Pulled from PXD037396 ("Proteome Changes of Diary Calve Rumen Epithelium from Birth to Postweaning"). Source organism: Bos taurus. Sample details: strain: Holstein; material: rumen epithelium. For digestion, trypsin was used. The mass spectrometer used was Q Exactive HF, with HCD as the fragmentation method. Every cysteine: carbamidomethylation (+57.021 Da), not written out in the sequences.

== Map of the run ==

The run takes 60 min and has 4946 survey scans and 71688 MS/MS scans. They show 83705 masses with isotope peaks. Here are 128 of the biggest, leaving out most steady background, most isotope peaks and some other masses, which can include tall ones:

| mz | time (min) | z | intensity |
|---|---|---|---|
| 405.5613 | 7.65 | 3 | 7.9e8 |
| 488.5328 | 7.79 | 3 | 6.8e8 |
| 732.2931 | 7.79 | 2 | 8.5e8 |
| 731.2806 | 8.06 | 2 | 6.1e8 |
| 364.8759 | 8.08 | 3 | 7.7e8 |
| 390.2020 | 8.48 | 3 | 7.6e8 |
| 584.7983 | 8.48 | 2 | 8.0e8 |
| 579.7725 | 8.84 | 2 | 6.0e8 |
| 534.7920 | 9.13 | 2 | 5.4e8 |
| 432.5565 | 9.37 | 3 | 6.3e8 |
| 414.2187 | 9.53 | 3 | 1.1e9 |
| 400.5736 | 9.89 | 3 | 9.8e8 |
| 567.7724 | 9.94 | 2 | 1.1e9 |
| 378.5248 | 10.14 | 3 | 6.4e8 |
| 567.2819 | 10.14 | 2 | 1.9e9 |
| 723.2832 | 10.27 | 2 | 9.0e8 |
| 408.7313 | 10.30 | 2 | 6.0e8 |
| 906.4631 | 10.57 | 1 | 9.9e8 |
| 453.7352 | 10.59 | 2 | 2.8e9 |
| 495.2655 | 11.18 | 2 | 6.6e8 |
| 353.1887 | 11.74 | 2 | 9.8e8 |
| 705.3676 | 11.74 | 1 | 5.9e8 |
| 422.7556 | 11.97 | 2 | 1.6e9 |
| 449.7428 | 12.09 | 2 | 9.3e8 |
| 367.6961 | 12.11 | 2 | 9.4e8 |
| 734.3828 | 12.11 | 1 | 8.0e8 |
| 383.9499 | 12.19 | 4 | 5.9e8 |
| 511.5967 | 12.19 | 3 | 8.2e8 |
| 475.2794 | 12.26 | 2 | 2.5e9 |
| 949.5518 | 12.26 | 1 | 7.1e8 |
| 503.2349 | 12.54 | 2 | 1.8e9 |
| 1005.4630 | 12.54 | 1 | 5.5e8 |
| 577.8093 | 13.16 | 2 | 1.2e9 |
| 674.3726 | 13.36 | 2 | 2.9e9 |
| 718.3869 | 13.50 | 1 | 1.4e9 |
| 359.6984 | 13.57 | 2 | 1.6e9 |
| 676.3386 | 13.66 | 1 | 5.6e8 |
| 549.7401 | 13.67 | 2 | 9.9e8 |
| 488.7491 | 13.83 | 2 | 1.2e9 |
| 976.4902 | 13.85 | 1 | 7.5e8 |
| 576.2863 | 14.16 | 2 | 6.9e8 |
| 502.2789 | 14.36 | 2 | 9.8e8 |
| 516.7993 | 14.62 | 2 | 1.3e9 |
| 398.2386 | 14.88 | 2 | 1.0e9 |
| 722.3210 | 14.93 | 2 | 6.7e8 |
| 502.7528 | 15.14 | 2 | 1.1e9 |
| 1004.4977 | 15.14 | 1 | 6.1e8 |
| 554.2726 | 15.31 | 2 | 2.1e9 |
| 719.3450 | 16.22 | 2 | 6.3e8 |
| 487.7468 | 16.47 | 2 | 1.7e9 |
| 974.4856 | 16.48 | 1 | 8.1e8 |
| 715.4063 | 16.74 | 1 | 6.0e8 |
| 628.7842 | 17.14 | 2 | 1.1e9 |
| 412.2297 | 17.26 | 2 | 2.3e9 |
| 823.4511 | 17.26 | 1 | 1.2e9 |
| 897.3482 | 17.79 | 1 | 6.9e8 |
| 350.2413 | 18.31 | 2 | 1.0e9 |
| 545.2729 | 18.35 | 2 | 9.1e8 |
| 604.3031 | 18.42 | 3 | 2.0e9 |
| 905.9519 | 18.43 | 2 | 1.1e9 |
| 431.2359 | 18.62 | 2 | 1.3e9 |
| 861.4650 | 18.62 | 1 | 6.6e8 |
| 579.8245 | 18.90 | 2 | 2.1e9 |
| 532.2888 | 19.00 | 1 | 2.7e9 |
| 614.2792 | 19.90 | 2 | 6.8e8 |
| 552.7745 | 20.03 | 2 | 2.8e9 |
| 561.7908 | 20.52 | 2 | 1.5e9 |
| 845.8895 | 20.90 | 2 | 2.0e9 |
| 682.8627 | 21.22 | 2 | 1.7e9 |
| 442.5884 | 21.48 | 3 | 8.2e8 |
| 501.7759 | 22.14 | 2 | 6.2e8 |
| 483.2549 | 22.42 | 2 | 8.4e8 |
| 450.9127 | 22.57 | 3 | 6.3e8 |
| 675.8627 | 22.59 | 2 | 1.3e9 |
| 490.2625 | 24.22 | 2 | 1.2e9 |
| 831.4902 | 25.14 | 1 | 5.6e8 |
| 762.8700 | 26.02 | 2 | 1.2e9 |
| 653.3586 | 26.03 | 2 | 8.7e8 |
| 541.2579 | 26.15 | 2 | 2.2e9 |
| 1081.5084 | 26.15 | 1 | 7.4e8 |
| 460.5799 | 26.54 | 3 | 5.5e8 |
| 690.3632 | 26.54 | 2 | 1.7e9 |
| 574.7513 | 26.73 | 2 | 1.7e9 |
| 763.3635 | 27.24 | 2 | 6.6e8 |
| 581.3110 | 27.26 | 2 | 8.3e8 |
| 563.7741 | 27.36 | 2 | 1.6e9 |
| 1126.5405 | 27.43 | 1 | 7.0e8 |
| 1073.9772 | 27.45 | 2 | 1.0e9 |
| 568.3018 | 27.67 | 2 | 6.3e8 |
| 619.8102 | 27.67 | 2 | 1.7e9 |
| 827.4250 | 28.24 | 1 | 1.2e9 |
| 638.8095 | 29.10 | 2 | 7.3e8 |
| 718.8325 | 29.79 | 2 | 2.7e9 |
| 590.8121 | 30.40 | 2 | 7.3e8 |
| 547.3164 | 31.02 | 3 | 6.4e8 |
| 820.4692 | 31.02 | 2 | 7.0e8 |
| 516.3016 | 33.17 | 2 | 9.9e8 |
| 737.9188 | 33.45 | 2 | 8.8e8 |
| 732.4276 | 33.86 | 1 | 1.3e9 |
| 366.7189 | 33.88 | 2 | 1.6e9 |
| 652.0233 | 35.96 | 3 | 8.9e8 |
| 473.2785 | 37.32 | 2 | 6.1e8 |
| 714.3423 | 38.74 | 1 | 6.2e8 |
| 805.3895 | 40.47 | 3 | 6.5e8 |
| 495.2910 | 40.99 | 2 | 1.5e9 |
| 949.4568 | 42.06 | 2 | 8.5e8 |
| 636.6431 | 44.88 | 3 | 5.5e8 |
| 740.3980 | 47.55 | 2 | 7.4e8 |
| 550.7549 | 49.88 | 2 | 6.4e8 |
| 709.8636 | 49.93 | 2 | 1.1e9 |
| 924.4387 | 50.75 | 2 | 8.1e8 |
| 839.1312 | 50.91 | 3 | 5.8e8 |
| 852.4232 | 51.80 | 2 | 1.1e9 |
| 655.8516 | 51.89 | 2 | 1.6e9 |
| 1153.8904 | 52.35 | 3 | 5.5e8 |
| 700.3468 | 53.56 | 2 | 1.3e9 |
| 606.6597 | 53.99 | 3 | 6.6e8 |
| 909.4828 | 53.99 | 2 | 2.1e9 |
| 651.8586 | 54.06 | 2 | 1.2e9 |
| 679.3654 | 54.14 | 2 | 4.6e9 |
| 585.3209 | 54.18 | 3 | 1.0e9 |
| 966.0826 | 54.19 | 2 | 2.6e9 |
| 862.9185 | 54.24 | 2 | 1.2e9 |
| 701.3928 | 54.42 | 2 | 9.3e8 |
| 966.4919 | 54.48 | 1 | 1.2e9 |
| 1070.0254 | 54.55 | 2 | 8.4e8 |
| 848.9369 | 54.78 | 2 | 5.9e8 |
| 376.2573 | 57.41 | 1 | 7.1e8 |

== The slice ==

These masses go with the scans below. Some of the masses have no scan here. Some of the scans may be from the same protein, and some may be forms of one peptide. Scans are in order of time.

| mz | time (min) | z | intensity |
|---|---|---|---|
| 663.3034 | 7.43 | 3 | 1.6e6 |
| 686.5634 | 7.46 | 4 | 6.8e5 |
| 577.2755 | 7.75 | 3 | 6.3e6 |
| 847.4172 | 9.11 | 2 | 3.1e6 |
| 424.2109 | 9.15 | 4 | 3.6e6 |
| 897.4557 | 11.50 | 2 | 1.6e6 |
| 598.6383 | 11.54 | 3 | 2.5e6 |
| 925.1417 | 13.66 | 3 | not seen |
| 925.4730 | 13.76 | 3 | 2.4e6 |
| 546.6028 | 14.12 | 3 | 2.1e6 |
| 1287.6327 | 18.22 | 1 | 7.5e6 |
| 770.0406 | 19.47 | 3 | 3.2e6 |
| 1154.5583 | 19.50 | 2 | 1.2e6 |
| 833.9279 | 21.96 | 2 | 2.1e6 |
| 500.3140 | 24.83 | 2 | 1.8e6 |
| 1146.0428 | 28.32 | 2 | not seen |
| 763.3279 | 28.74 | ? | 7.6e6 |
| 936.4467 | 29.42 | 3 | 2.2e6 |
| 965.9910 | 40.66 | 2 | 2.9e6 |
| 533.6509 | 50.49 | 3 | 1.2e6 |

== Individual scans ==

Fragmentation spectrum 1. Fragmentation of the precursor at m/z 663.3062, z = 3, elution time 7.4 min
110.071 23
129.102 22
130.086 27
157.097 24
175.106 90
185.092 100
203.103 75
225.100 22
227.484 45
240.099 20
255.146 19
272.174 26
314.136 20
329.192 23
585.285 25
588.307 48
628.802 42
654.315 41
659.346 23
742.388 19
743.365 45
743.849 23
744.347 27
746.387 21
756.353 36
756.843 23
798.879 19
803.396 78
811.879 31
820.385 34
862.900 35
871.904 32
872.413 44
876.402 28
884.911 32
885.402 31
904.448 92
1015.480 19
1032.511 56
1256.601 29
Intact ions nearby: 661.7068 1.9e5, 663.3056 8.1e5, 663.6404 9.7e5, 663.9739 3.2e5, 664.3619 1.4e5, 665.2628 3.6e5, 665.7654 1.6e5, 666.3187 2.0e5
Fragment annotation:
m/z 185.092: b2-18
m/z 904.448: y9
m/z 175.106: a2
m/z 803.396: y8
m/z 203.103: b2
m/z 1032.511: y10
m/z 588.307: y5
m/z 628.802: y12^2+
m/z 820.385: y15-17^2+
m/z 884.911: y16-17^2+
m/z 1256.601: y12
m/z 272.174: y2
m/z 585.285: y11^2+
m/z 659.346: y6
m/z 110.071: imm H
m/z 225.100: internal-SH
m/z 746.387: y7
m/z 314.136: b3-18
m/z 255.146: y2-17
m/z 1015.480: y10-17
Leading candidate: TTEQ[+0.9840]DRSHQTGSASTQPR
Est. probability: 60%
Could also be: TTEQDRSHQTGSASTQPR as its M+1 isotope - 30%

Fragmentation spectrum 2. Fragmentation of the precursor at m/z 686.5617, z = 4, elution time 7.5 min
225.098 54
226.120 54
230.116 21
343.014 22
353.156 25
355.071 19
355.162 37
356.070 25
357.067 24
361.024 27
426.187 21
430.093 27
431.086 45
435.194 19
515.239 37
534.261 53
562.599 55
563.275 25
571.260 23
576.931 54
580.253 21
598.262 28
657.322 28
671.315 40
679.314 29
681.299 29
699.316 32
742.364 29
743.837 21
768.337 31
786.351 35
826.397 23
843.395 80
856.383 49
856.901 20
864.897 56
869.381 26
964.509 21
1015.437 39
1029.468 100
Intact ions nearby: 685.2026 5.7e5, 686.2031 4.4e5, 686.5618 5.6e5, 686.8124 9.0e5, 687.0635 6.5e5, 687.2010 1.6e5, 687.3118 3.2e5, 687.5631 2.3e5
Fragment annotation:
m/z 1029.468: y10
m/z 864.897: y16^2+
m/z 576.931: y16^3+
m/z 225.098: b2
m/z 226.120: internal-QP
m/z 534.261: y5
m/z 856.383: y16-17^2+
m/z 671.315: y6
m/z 1015.437: b10
m/z 515.239: y10^2+
m/z 355.162: internal-QPQ[+0.9840]
m/z 786.351: b8
m/z 699.316: b7
m/z 768.337: b8-18
m/z 681.299: b7-18
m/z 742.364: y7
m/z 598.262: b6
m/z 869.381: b9-18
m/z 353.156: b3
m/z 580.253: b6-18
m/z 435.194: b9-18^2+
Leading candidate: SHQTGSTSTQPQ[+0.9840]ESTRGTEAHSQSGR
Est. probability: 85%

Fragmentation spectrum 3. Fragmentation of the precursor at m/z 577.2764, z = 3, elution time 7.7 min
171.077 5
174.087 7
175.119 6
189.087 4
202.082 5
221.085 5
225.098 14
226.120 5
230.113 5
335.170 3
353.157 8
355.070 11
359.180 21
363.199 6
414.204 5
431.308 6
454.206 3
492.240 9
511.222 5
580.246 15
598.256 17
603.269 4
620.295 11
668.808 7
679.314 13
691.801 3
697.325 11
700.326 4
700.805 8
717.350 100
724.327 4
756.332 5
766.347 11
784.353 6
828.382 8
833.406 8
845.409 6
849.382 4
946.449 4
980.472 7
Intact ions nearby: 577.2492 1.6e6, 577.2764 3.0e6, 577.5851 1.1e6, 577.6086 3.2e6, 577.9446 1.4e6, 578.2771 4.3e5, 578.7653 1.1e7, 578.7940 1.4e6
Fragment annotation:
m/z 717.350: y6
m/z 359.180: y6^2+
m/z 598.256: b6
m/z 580.246: b6-18
m/z 225.098: b2
m/z 679.314: b7-18
m/z 620.295: y5
m/z 766.347: b8-18
m/z 697.325: b7
m/z 492.240: y4
m/z 353.157: b3
m/z 828.382: y7-17
m/z 845.409: y7
m/z 175.119: y1
m/z 363.199: y3
m/z 784.353: b8
m/z 230.113: internal-QT
m/z 226.120: internal-QP
m/z 511.222: b5
m/z 414.204: y7-18^2+
m/z 171.077: internal-ST-18
m/z 700.326: y6-17
m/z 603.269: y5-17
m/z 189.087: internal-ST
m/z 946.449: y8
m/z 454.206: b4
Leading candidate: SHQTGSVSTQPQESTR
Est. probability: 99%

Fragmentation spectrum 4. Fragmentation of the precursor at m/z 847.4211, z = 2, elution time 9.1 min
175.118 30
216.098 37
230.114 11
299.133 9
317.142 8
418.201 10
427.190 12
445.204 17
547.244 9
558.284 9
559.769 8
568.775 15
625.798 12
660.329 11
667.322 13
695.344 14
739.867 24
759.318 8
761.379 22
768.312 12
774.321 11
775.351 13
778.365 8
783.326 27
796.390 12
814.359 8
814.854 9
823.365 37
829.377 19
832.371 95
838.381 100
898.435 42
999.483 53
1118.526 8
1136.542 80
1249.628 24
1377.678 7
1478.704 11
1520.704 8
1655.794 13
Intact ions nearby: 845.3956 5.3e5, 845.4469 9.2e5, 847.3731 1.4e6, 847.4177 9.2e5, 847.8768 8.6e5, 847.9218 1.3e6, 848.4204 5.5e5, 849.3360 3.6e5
Fragment annotation:
m/z 1136.542: y9
m/z 999.483: y8
m/z 898.435: y7
m/z 216.098: b2
m/z 175.118: y1
m/z 739.867: y12^2+
m/z 1249.628: y10
m/z 761.379: y6
m/z 445.204: b4
m/z 568.775: y9^2+
m/z 695.344: b6
m/z 796.390: b7
m/z 427.190: b4-18
m/z 660.329: y5
m/z 230.114: internal-QT
m/z 418.201: y3
m/z 299.133: b3-18
m/z 547.244: y4
m/z 558.284: b5
m/z 559.769: y9-18^2+
m/z 317.142: b3
m/z 1118.526: y9-18
m/z 1377.678: y11
Leading candidate: SQTQIHTHTLEQDR
Est. probability: 99%

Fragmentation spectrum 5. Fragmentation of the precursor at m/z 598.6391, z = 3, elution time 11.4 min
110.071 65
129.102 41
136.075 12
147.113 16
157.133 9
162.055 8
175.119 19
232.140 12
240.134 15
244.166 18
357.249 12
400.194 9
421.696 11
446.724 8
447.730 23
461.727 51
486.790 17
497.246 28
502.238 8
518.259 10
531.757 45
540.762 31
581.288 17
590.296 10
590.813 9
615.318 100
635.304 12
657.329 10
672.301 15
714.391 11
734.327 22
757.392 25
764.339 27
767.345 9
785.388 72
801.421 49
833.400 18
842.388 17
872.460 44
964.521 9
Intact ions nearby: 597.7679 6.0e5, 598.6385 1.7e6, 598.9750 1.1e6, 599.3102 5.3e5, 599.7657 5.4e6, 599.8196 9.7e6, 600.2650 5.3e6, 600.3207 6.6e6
Fragment annotation:
m/z 615.318: y6
m/z 785.388: b7
m/z 110.071: imm H
m/z 461.727: b8^2+
m/z 801.421: y8
m/z 531.757: b10-18^2+
m/z 872.460: y9
m/z 540.762: b10^2+
m/z 497.246: b9^2+
m/z 757.392: a7
m/z 175.119: y1
m/z 581.288: b11-18^2+
m/z 672.301: b6
m/z 232.140: y2
m/z 714.391: y7
m/z 590.296: b11^2+
m/z 400.194: b3
Leading candidate: RQDQGSLHASVPSAQGR
Est. probability: 99%

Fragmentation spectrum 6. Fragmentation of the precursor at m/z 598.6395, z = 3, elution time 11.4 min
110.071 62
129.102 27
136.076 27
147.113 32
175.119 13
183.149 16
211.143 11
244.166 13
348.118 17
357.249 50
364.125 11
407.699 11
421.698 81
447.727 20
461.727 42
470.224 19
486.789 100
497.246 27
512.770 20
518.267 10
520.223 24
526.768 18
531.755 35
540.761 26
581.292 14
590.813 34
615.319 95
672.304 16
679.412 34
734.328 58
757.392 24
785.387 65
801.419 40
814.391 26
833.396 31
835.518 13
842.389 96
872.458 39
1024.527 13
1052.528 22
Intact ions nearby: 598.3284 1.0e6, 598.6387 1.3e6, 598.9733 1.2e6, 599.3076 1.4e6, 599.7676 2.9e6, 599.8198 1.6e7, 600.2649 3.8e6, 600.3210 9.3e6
Same precursor as scan 5 and at about the same time. Shared peaks include scan 5's b7, b8^2+, b9^2+, b10^2+, y1, y6, y8 and y9.
Fragment annotation:
m/z 615.319: y6
m/z 785.387: b7
m/z 110.071: imm H
m/z 461.727: b8^2+
m/z 801.419: y8
m/z 872.458: y9
m/z 531.755: b10-18^2+
m/z 497.246: b9^2+
m/z 540.761: b10^2+
m/z 757.392: a7
m/z 672.304: b6
m/z 581.292: b11-18^2+
m/z 175.119: y1
m/z 518.267: y5
Leading candidate: RQDQGSLHASVPSAQGR
Est. probability: 99%

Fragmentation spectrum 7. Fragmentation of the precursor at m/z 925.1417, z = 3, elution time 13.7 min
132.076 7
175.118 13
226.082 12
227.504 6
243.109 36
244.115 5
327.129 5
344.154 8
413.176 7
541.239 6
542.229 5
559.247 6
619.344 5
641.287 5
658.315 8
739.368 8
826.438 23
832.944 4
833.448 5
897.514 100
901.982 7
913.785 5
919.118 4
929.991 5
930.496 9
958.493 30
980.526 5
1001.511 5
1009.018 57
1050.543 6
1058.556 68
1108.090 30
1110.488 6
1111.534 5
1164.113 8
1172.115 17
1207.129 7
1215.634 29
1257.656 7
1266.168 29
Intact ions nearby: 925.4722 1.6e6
Fragment annotation:
m/z 1058.556: y19^2+
m/z 1009.018: y18^2+
m/z 243.109: b2
m/z 958.493: y17^2+
m/z 1108.090: y20^2+
m/z 1266.168: y23^2+
m/z 1215.634: y22^2+
m/z 1172.115: y21^2+
m/z 175.118: y1
m/z 226.082: b2-17
m/z 930.496: y16^2+ isotope
m/z 739.368: b7-18
m/z 344.154: b3
m/z 658.315: b6
m/z 1257.656: y23-17^2+
m/z 413.176: b4-18
m/z 1207.129: y22-17^2+
m/z 559.247: b5
m/z 541.239: b5-18
m/z 327.129: b3-17
m/z 980.526: y8
m/z 619.344: y10^2+
m/z 641.287: b6-17
m/z 833.448: y14^2+ isotope
m/z 244.115: b2 isotope
m/z 929.991: y16^2+
m/z 832.944: y14^2+
Leading candidate: NQTSQVVTGGHVQAETRPQTQTHIR
Est. probability: 99%

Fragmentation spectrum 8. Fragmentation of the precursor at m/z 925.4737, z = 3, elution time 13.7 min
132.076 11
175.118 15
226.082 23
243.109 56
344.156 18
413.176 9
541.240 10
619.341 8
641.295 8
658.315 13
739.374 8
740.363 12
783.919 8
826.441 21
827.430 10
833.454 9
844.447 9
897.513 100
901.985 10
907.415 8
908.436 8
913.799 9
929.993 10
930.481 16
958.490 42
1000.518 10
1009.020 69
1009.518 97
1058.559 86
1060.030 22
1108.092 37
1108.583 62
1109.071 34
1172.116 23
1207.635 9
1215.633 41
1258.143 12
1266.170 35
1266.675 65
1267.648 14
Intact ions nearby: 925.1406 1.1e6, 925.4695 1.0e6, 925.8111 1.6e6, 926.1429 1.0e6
Fragment annotation:
m/z 1009.518: y18^2+ isotope
m/z 1058.559: y19^2+
m/z 1009.020: y18^2+
m/z 243.109: b2
m/z 958.490: y17^2+
m/z 1215.633: y22^2+
m/z 1108.092: y20^2+
m/z 226.082: b2-17
m/z 1172.116: y21^2+
m/z 344.156: b3
m/z 175.118: y1
m/z 658.315: b6
m/z 740.363: b7-17
m/z 929.993: y16^2+
m/z 541.240: b5-18
m/z 413.176: b4-18
m/z 619.341: y10^2+
m/z 641.295: b6-17
m/z 739.374: b7-18
Leading candidate: NQTSQVVTGGHVQAETRPQTQTHIR as its M+1 isotope
Est. probability: 90%

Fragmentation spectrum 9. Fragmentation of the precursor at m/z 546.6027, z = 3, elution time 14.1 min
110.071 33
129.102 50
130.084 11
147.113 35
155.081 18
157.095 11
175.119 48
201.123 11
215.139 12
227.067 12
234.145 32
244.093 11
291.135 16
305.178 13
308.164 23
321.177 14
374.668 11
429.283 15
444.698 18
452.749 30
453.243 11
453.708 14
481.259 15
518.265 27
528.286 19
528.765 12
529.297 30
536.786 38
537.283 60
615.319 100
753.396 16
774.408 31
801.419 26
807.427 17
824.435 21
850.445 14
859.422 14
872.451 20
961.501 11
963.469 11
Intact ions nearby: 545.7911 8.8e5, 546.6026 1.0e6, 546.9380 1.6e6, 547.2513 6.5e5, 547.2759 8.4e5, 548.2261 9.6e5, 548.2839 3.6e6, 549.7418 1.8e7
Compared with scan 5, this peptide measures about 156.11 Da lighter. The peaks in common include that scan's y1, y6, y8 and y9.
Fragment annotation:
m/z 615.319: y6
m/z 175.119: y1
m/z 110.071: imm H
m/z 518.265: y5
m/z 801.419: y8
m/z 308.164: y6^2+
m/z 872.451: y9
m/z 453.708: b9-18^2+
m/z 227.067: b2-17
m/z 244.093: b2
m/z 374.668: b7-18^2+
Leading candidate: QDQGSLHASVPSAQGR
Est. probability: 90%

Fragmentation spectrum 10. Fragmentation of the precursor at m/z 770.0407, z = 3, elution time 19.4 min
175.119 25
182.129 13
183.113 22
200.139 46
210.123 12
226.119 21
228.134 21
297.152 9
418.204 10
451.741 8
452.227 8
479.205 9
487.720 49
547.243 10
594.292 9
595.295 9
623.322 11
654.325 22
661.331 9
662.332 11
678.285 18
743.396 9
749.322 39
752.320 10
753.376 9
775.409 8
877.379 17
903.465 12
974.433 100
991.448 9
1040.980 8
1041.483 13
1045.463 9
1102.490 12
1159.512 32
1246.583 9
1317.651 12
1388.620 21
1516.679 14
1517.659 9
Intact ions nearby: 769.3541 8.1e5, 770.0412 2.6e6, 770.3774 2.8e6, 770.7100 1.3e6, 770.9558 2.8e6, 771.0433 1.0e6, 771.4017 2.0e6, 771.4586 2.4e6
Fragment annotation:
m/z 974.433: y8
m/z 487.720: y8^2+
m/z 200.139: a2
m/z 749.322: y6
m/z 1159.512: y11
m/z 175.119: y1
m/z 228.134: b2
m/z 1388.620: y13
m/z 226.119: internal-PQ
m/z 678.285: y5
m/z 877.379: y7
m/z 1516.679: y14
m/z 1317.651: b14-17
m/z 210.123: b2-18
m/z 903.465: b9-17
m/z 1102.490: y10
m/z 623.322: b13-18^2+
m/z 418.204: y3
m/z 547.243: y4
m/z 595.295: b12-17^2+
m/z 1045.463: y9
m/z 991.448: y19^2+
m/z 479.205: y8-17^2+
m/z 775.409: b8-17
m/z 451.741: b9-18^2+
Leading candidate: QVVTGGHIQTQGGAPQAMEQDR
Est. probability: 99%

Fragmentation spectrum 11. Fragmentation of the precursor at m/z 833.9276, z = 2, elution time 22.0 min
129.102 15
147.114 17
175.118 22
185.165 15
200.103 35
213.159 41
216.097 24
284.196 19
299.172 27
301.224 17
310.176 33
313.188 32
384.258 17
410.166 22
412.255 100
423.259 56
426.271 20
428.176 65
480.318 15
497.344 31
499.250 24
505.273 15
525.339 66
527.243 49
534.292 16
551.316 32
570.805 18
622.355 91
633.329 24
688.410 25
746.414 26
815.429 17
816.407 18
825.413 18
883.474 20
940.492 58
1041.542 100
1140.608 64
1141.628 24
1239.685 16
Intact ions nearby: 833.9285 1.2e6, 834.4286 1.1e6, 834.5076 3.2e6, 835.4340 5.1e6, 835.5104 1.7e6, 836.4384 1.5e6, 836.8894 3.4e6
Fragment annotation:
m/z 1041.542: y9
m/z 428.176: b4
m/z 1140.608: y10
m/z 940.492: y8
m/z 527.243: b5
m/z 746.414: y6
m/z 633.329: y5
m/z 499.250: a5
m/z 175.118: y1
m/z 410.166: b4-18
m/z 883.474: y7
m/z 825.413: prec-17^2+
m/z 570.805: y10^2+
m/z 1239.685: y11
m/z 505.273: y4
Leading candidate: [-17.0265]-QTSQVVTGHIQTQTR
Est. probability: 99%

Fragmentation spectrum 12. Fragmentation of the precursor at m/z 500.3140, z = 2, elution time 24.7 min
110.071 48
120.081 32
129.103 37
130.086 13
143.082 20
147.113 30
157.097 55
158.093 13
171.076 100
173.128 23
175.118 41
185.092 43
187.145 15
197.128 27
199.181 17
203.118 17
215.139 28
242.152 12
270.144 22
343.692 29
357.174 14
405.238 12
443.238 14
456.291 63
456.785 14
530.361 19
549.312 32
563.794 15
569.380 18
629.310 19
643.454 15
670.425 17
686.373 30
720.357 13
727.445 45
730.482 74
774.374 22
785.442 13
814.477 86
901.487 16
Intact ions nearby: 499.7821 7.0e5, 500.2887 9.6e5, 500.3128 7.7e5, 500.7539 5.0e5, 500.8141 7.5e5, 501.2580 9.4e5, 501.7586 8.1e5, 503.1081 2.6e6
Fragment annotation:
m/z 730.482: y7
m/z 129.103: y1-18
m/z 147.113: y1
m/z 270.144: b3
m/z 530.361: y5
m/z 130.086: y1-17
m/z 242.152: a3
Leading candidate: ATPVTAAKIK
Est. probability: 90%

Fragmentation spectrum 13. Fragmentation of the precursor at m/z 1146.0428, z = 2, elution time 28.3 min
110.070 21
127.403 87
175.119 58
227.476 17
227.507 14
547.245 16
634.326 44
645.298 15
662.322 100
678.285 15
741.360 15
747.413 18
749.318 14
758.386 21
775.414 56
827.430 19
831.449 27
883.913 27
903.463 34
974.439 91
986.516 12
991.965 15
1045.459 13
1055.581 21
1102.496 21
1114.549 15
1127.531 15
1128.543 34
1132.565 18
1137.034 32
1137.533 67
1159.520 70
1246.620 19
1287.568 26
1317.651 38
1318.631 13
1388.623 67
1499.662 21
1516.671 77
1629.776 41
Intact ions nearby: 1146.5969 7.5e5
Against scan 10, this peptide measures about 17.03 Da lighter. Shared peaks include scan 10's y5, y6, y8, y9, y10, y11, y13 and y14.
Fragment annotation:
m/z 662.322: b7
m/z 974.439: y8
m/z 1516.671: y14
m/z 1159.520: y11
m/z 1388.623: y13
m/z 1137.533: prec-17^2+
m/z 175.119: y1
m/z 775.414: b8
m/z 634.326: a7
m/z 1629.776: y15
m/z 1317.651: b14
m/z 903.463: b9
m/z 1137.034: prec-18^2+
m/z 883.913: y16^2+
m/z 1287.568: y12
m/z 1102.496: y10
m/z 1499.662: y14-17
m/z 110.070: imm H
m/z 758.386: b8-17
m/z 1246.620: b13
m/z 747.413: a8
m/z 1132.565: b11
m/z 547.245: y4
m/z 1114.549: b11-18
m/z 645.298: b7-17
m/z 678.285: y5
m/z 749.318: y6
m/z 1045.459: y9
m/z 986.516: b10-18
Leading candidate: [-17.0265]-QVVTGGHIQTQGGAPQAMEQDR
Est. probability: 99%

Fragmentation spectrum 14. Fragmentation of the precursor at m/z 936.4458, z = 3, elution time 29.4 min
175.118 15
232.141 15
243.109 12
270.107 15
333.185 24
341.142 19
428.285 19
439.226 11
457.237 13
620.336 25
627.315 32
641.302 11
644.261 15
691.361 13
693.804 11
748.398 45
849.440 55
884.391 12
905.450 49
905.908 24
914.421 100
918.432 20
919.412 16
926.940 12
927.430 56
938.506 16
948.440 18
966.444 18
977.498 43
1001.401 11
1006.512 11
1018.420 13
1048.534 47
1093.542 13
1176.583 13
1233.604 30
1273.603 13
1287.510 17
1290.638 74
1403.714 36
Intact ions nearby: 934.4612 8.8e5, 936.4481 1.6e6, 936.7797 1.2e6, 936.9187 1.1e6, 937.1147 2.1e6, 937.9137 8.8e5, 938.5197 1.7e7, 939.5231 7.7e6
Fragment annotation:
m/z 1290.638: y14
m/z 849.440: y9
m/z 1048.534: y11
m/z 748.398: y8
m/z 977.498: y10
m/z 1403.714: y15
m/z 1233.604: y13
m/z 620.336: y6
m/z 333.185: y3
m/z 341.142: b3-17
m/z 1287.510: b12-18
m/z 175.118: y1
m/z 232.141: y2
m/z 457.237: b4
m/z 1018.420: b9
m/z 691.361: y7
m/z 1273.603: y14-17
m/z 1176.583: y12
m/z 243.109: internal-GGQ
m/z 439.226: b4-18
m/z 1001.401: b9-17
Leading candidate: QTQVSNCEAGETVLGGQAQTGASTVTGR
Est. probability: 99%

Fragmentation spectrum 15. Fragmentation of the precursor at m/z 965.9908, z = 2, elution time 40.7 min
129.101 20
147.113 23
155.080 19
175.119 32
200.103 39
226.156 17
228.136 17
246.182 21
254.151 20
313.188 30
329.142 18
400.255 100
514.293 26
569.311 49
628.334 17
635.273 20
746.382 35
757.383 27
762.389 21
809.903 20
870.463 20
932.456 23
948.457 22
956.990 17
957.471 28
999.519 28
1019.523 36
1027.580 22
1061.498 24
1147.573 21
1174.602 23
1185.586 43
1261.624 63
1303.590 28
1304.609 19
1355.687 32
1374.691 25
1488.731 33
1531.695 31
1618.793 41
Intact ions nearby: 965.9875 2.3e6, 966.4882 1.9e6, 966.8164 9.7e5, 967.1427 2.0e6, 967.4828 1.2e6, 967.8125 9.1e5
Fragment annotation:
m/z 400.255: y4
m/z 1185.586: y10
m/z 746.382: b7
m/z 1355.687: y12
m/z 1531.695: b13
m/z 957.471: prec-17^2+
m/z 999.519: y9
m/z 757.383: y7
m/z 514.293: y5
m/z 1061.498: b9
m/z 932.456: b8
m/z 1174.602: b10
m/z 147.113: y1
m/z 246.182: y2
m/z 254.151: internal-PGV
m/z 870.463: y8
m/z 129.101: y1-18
m/z 155.080: internal-PG
m/z 628.334: y6
m/z 956.990: prec-18^2+
Leading candidate: KGFNEGLWEIENNPGVK
Est. probability: 99%

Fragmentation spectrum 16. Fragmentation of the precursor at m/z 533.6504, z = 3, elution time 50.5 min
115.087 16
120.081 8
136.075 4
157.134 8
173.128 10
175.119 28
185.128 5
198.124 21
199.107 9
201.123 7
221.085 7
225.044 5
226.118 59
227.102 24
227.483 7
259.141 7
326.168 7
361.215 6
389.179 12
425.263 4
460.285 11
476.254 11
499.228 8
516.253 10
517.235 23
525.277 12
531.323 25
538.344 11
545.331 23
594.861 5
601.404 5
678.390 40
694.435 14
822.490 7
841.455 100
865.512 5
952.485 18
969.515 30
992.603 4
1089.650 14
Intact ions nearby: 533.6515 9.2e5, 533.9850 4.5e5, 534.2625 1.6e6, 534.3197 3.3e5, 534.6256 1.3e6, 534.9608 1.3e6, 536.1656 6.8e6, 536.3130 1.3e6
Fragment annotation:
m/z 175.119: y1
m/z 545.331: y10^2+
m/z 1089.650: y10
m/z 694.435: y6
m/z 538.344: y4
m/z 157.134: a2
m/z 822.490: y7
m/z 594.861: y11^2+
m/z 185.128: b2
m/z 425.263: y3
m/z 992.603: y9
Leading candidate: LAPEVPGLQGVLHLR
Est. probability: 99%

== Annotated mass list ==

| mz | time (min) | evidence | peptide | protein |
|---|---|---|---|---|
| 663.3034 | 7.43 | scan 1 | TTEQ[+0.9840]DRSHQTGSASTQPR (uncertain) | CRNN |
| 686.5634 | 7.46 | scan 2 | SHQTGSTSTQPQ[+0.9840]ESTRGTEAHSQSGR | CRNN |
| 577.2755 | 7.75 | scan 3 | SHQTGSVSTQPQESTR | CRNN |
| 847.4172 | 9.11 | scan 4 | SQTQIHTHTLEQDR | CRNN |
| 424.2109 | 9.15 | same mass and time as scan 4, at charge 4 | SQTQIHTHTLEQDR | CRNN |
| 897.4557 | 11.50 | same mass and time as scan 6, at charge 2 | RQDQGSLHASVPSAQGR | CRNN |
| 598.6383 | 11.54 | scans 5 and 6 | RQDQGSLHASVPSAQGR | CRNN |
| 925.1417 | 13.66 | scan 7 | NQTSQVVTGGHVQAETRPQTQTHIR | CRNN |
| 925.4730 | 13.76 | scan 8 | NQTSQVVTGGHVQAETRPQTQTHIR as its M+1 isotope | CRNN |
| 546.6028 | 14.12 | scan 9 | QDQGSLHASVPSAQGR | CRNN |
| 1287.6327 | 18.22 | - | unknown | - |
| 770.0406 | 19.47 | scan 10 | QVVTGGHIQTQGGAPQAMEQDR | CRNN |
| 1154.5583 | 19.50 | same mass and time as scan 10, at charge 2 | QVVTGGHIQTQGGAPQAMEQDR | CRNN |
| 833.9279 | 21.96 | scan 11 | [-17.0265]-QTSQVVTGHIQTQTR | CRNN |
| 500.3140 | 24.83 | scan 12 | ATPVTAAKIK | MAP1S |
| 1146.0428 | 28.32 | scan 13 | [-17.0265]-QVVTGGHIQTQGGAPQAMEQDR | CRNN |
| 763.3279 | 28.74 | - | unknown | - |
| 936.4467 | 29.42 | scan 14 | QTQVSNCEAGETVLGGQAQTGASTVTGR | CRNN |
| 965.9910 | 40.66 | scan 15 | KGFNEGLWEIENNPGVK | LOC784070 protein (A7E3C7) |
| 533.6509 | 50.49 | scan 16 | LAPEVPGLQGVLHLR | MAP1S |

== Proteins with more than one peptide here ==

- Scans 1, 2, 3, 4, 5, 6, 7, 8, 9, 10, 11, 13 and 14: 10 peptides of Cornulin (CRNN, A0A3Q1M0A1). These scans cover residues 447-464, 495-549, 585-609, 658-673, 687-708, 733-760 and 800-816 of its 841 residues.
- Scans 12 and 16: 2 peptides of Microtubule-associated protein 1S (MAP1S, A6QQ70). These scans cover residues 179-193 and 885-894 of its 1066 residues.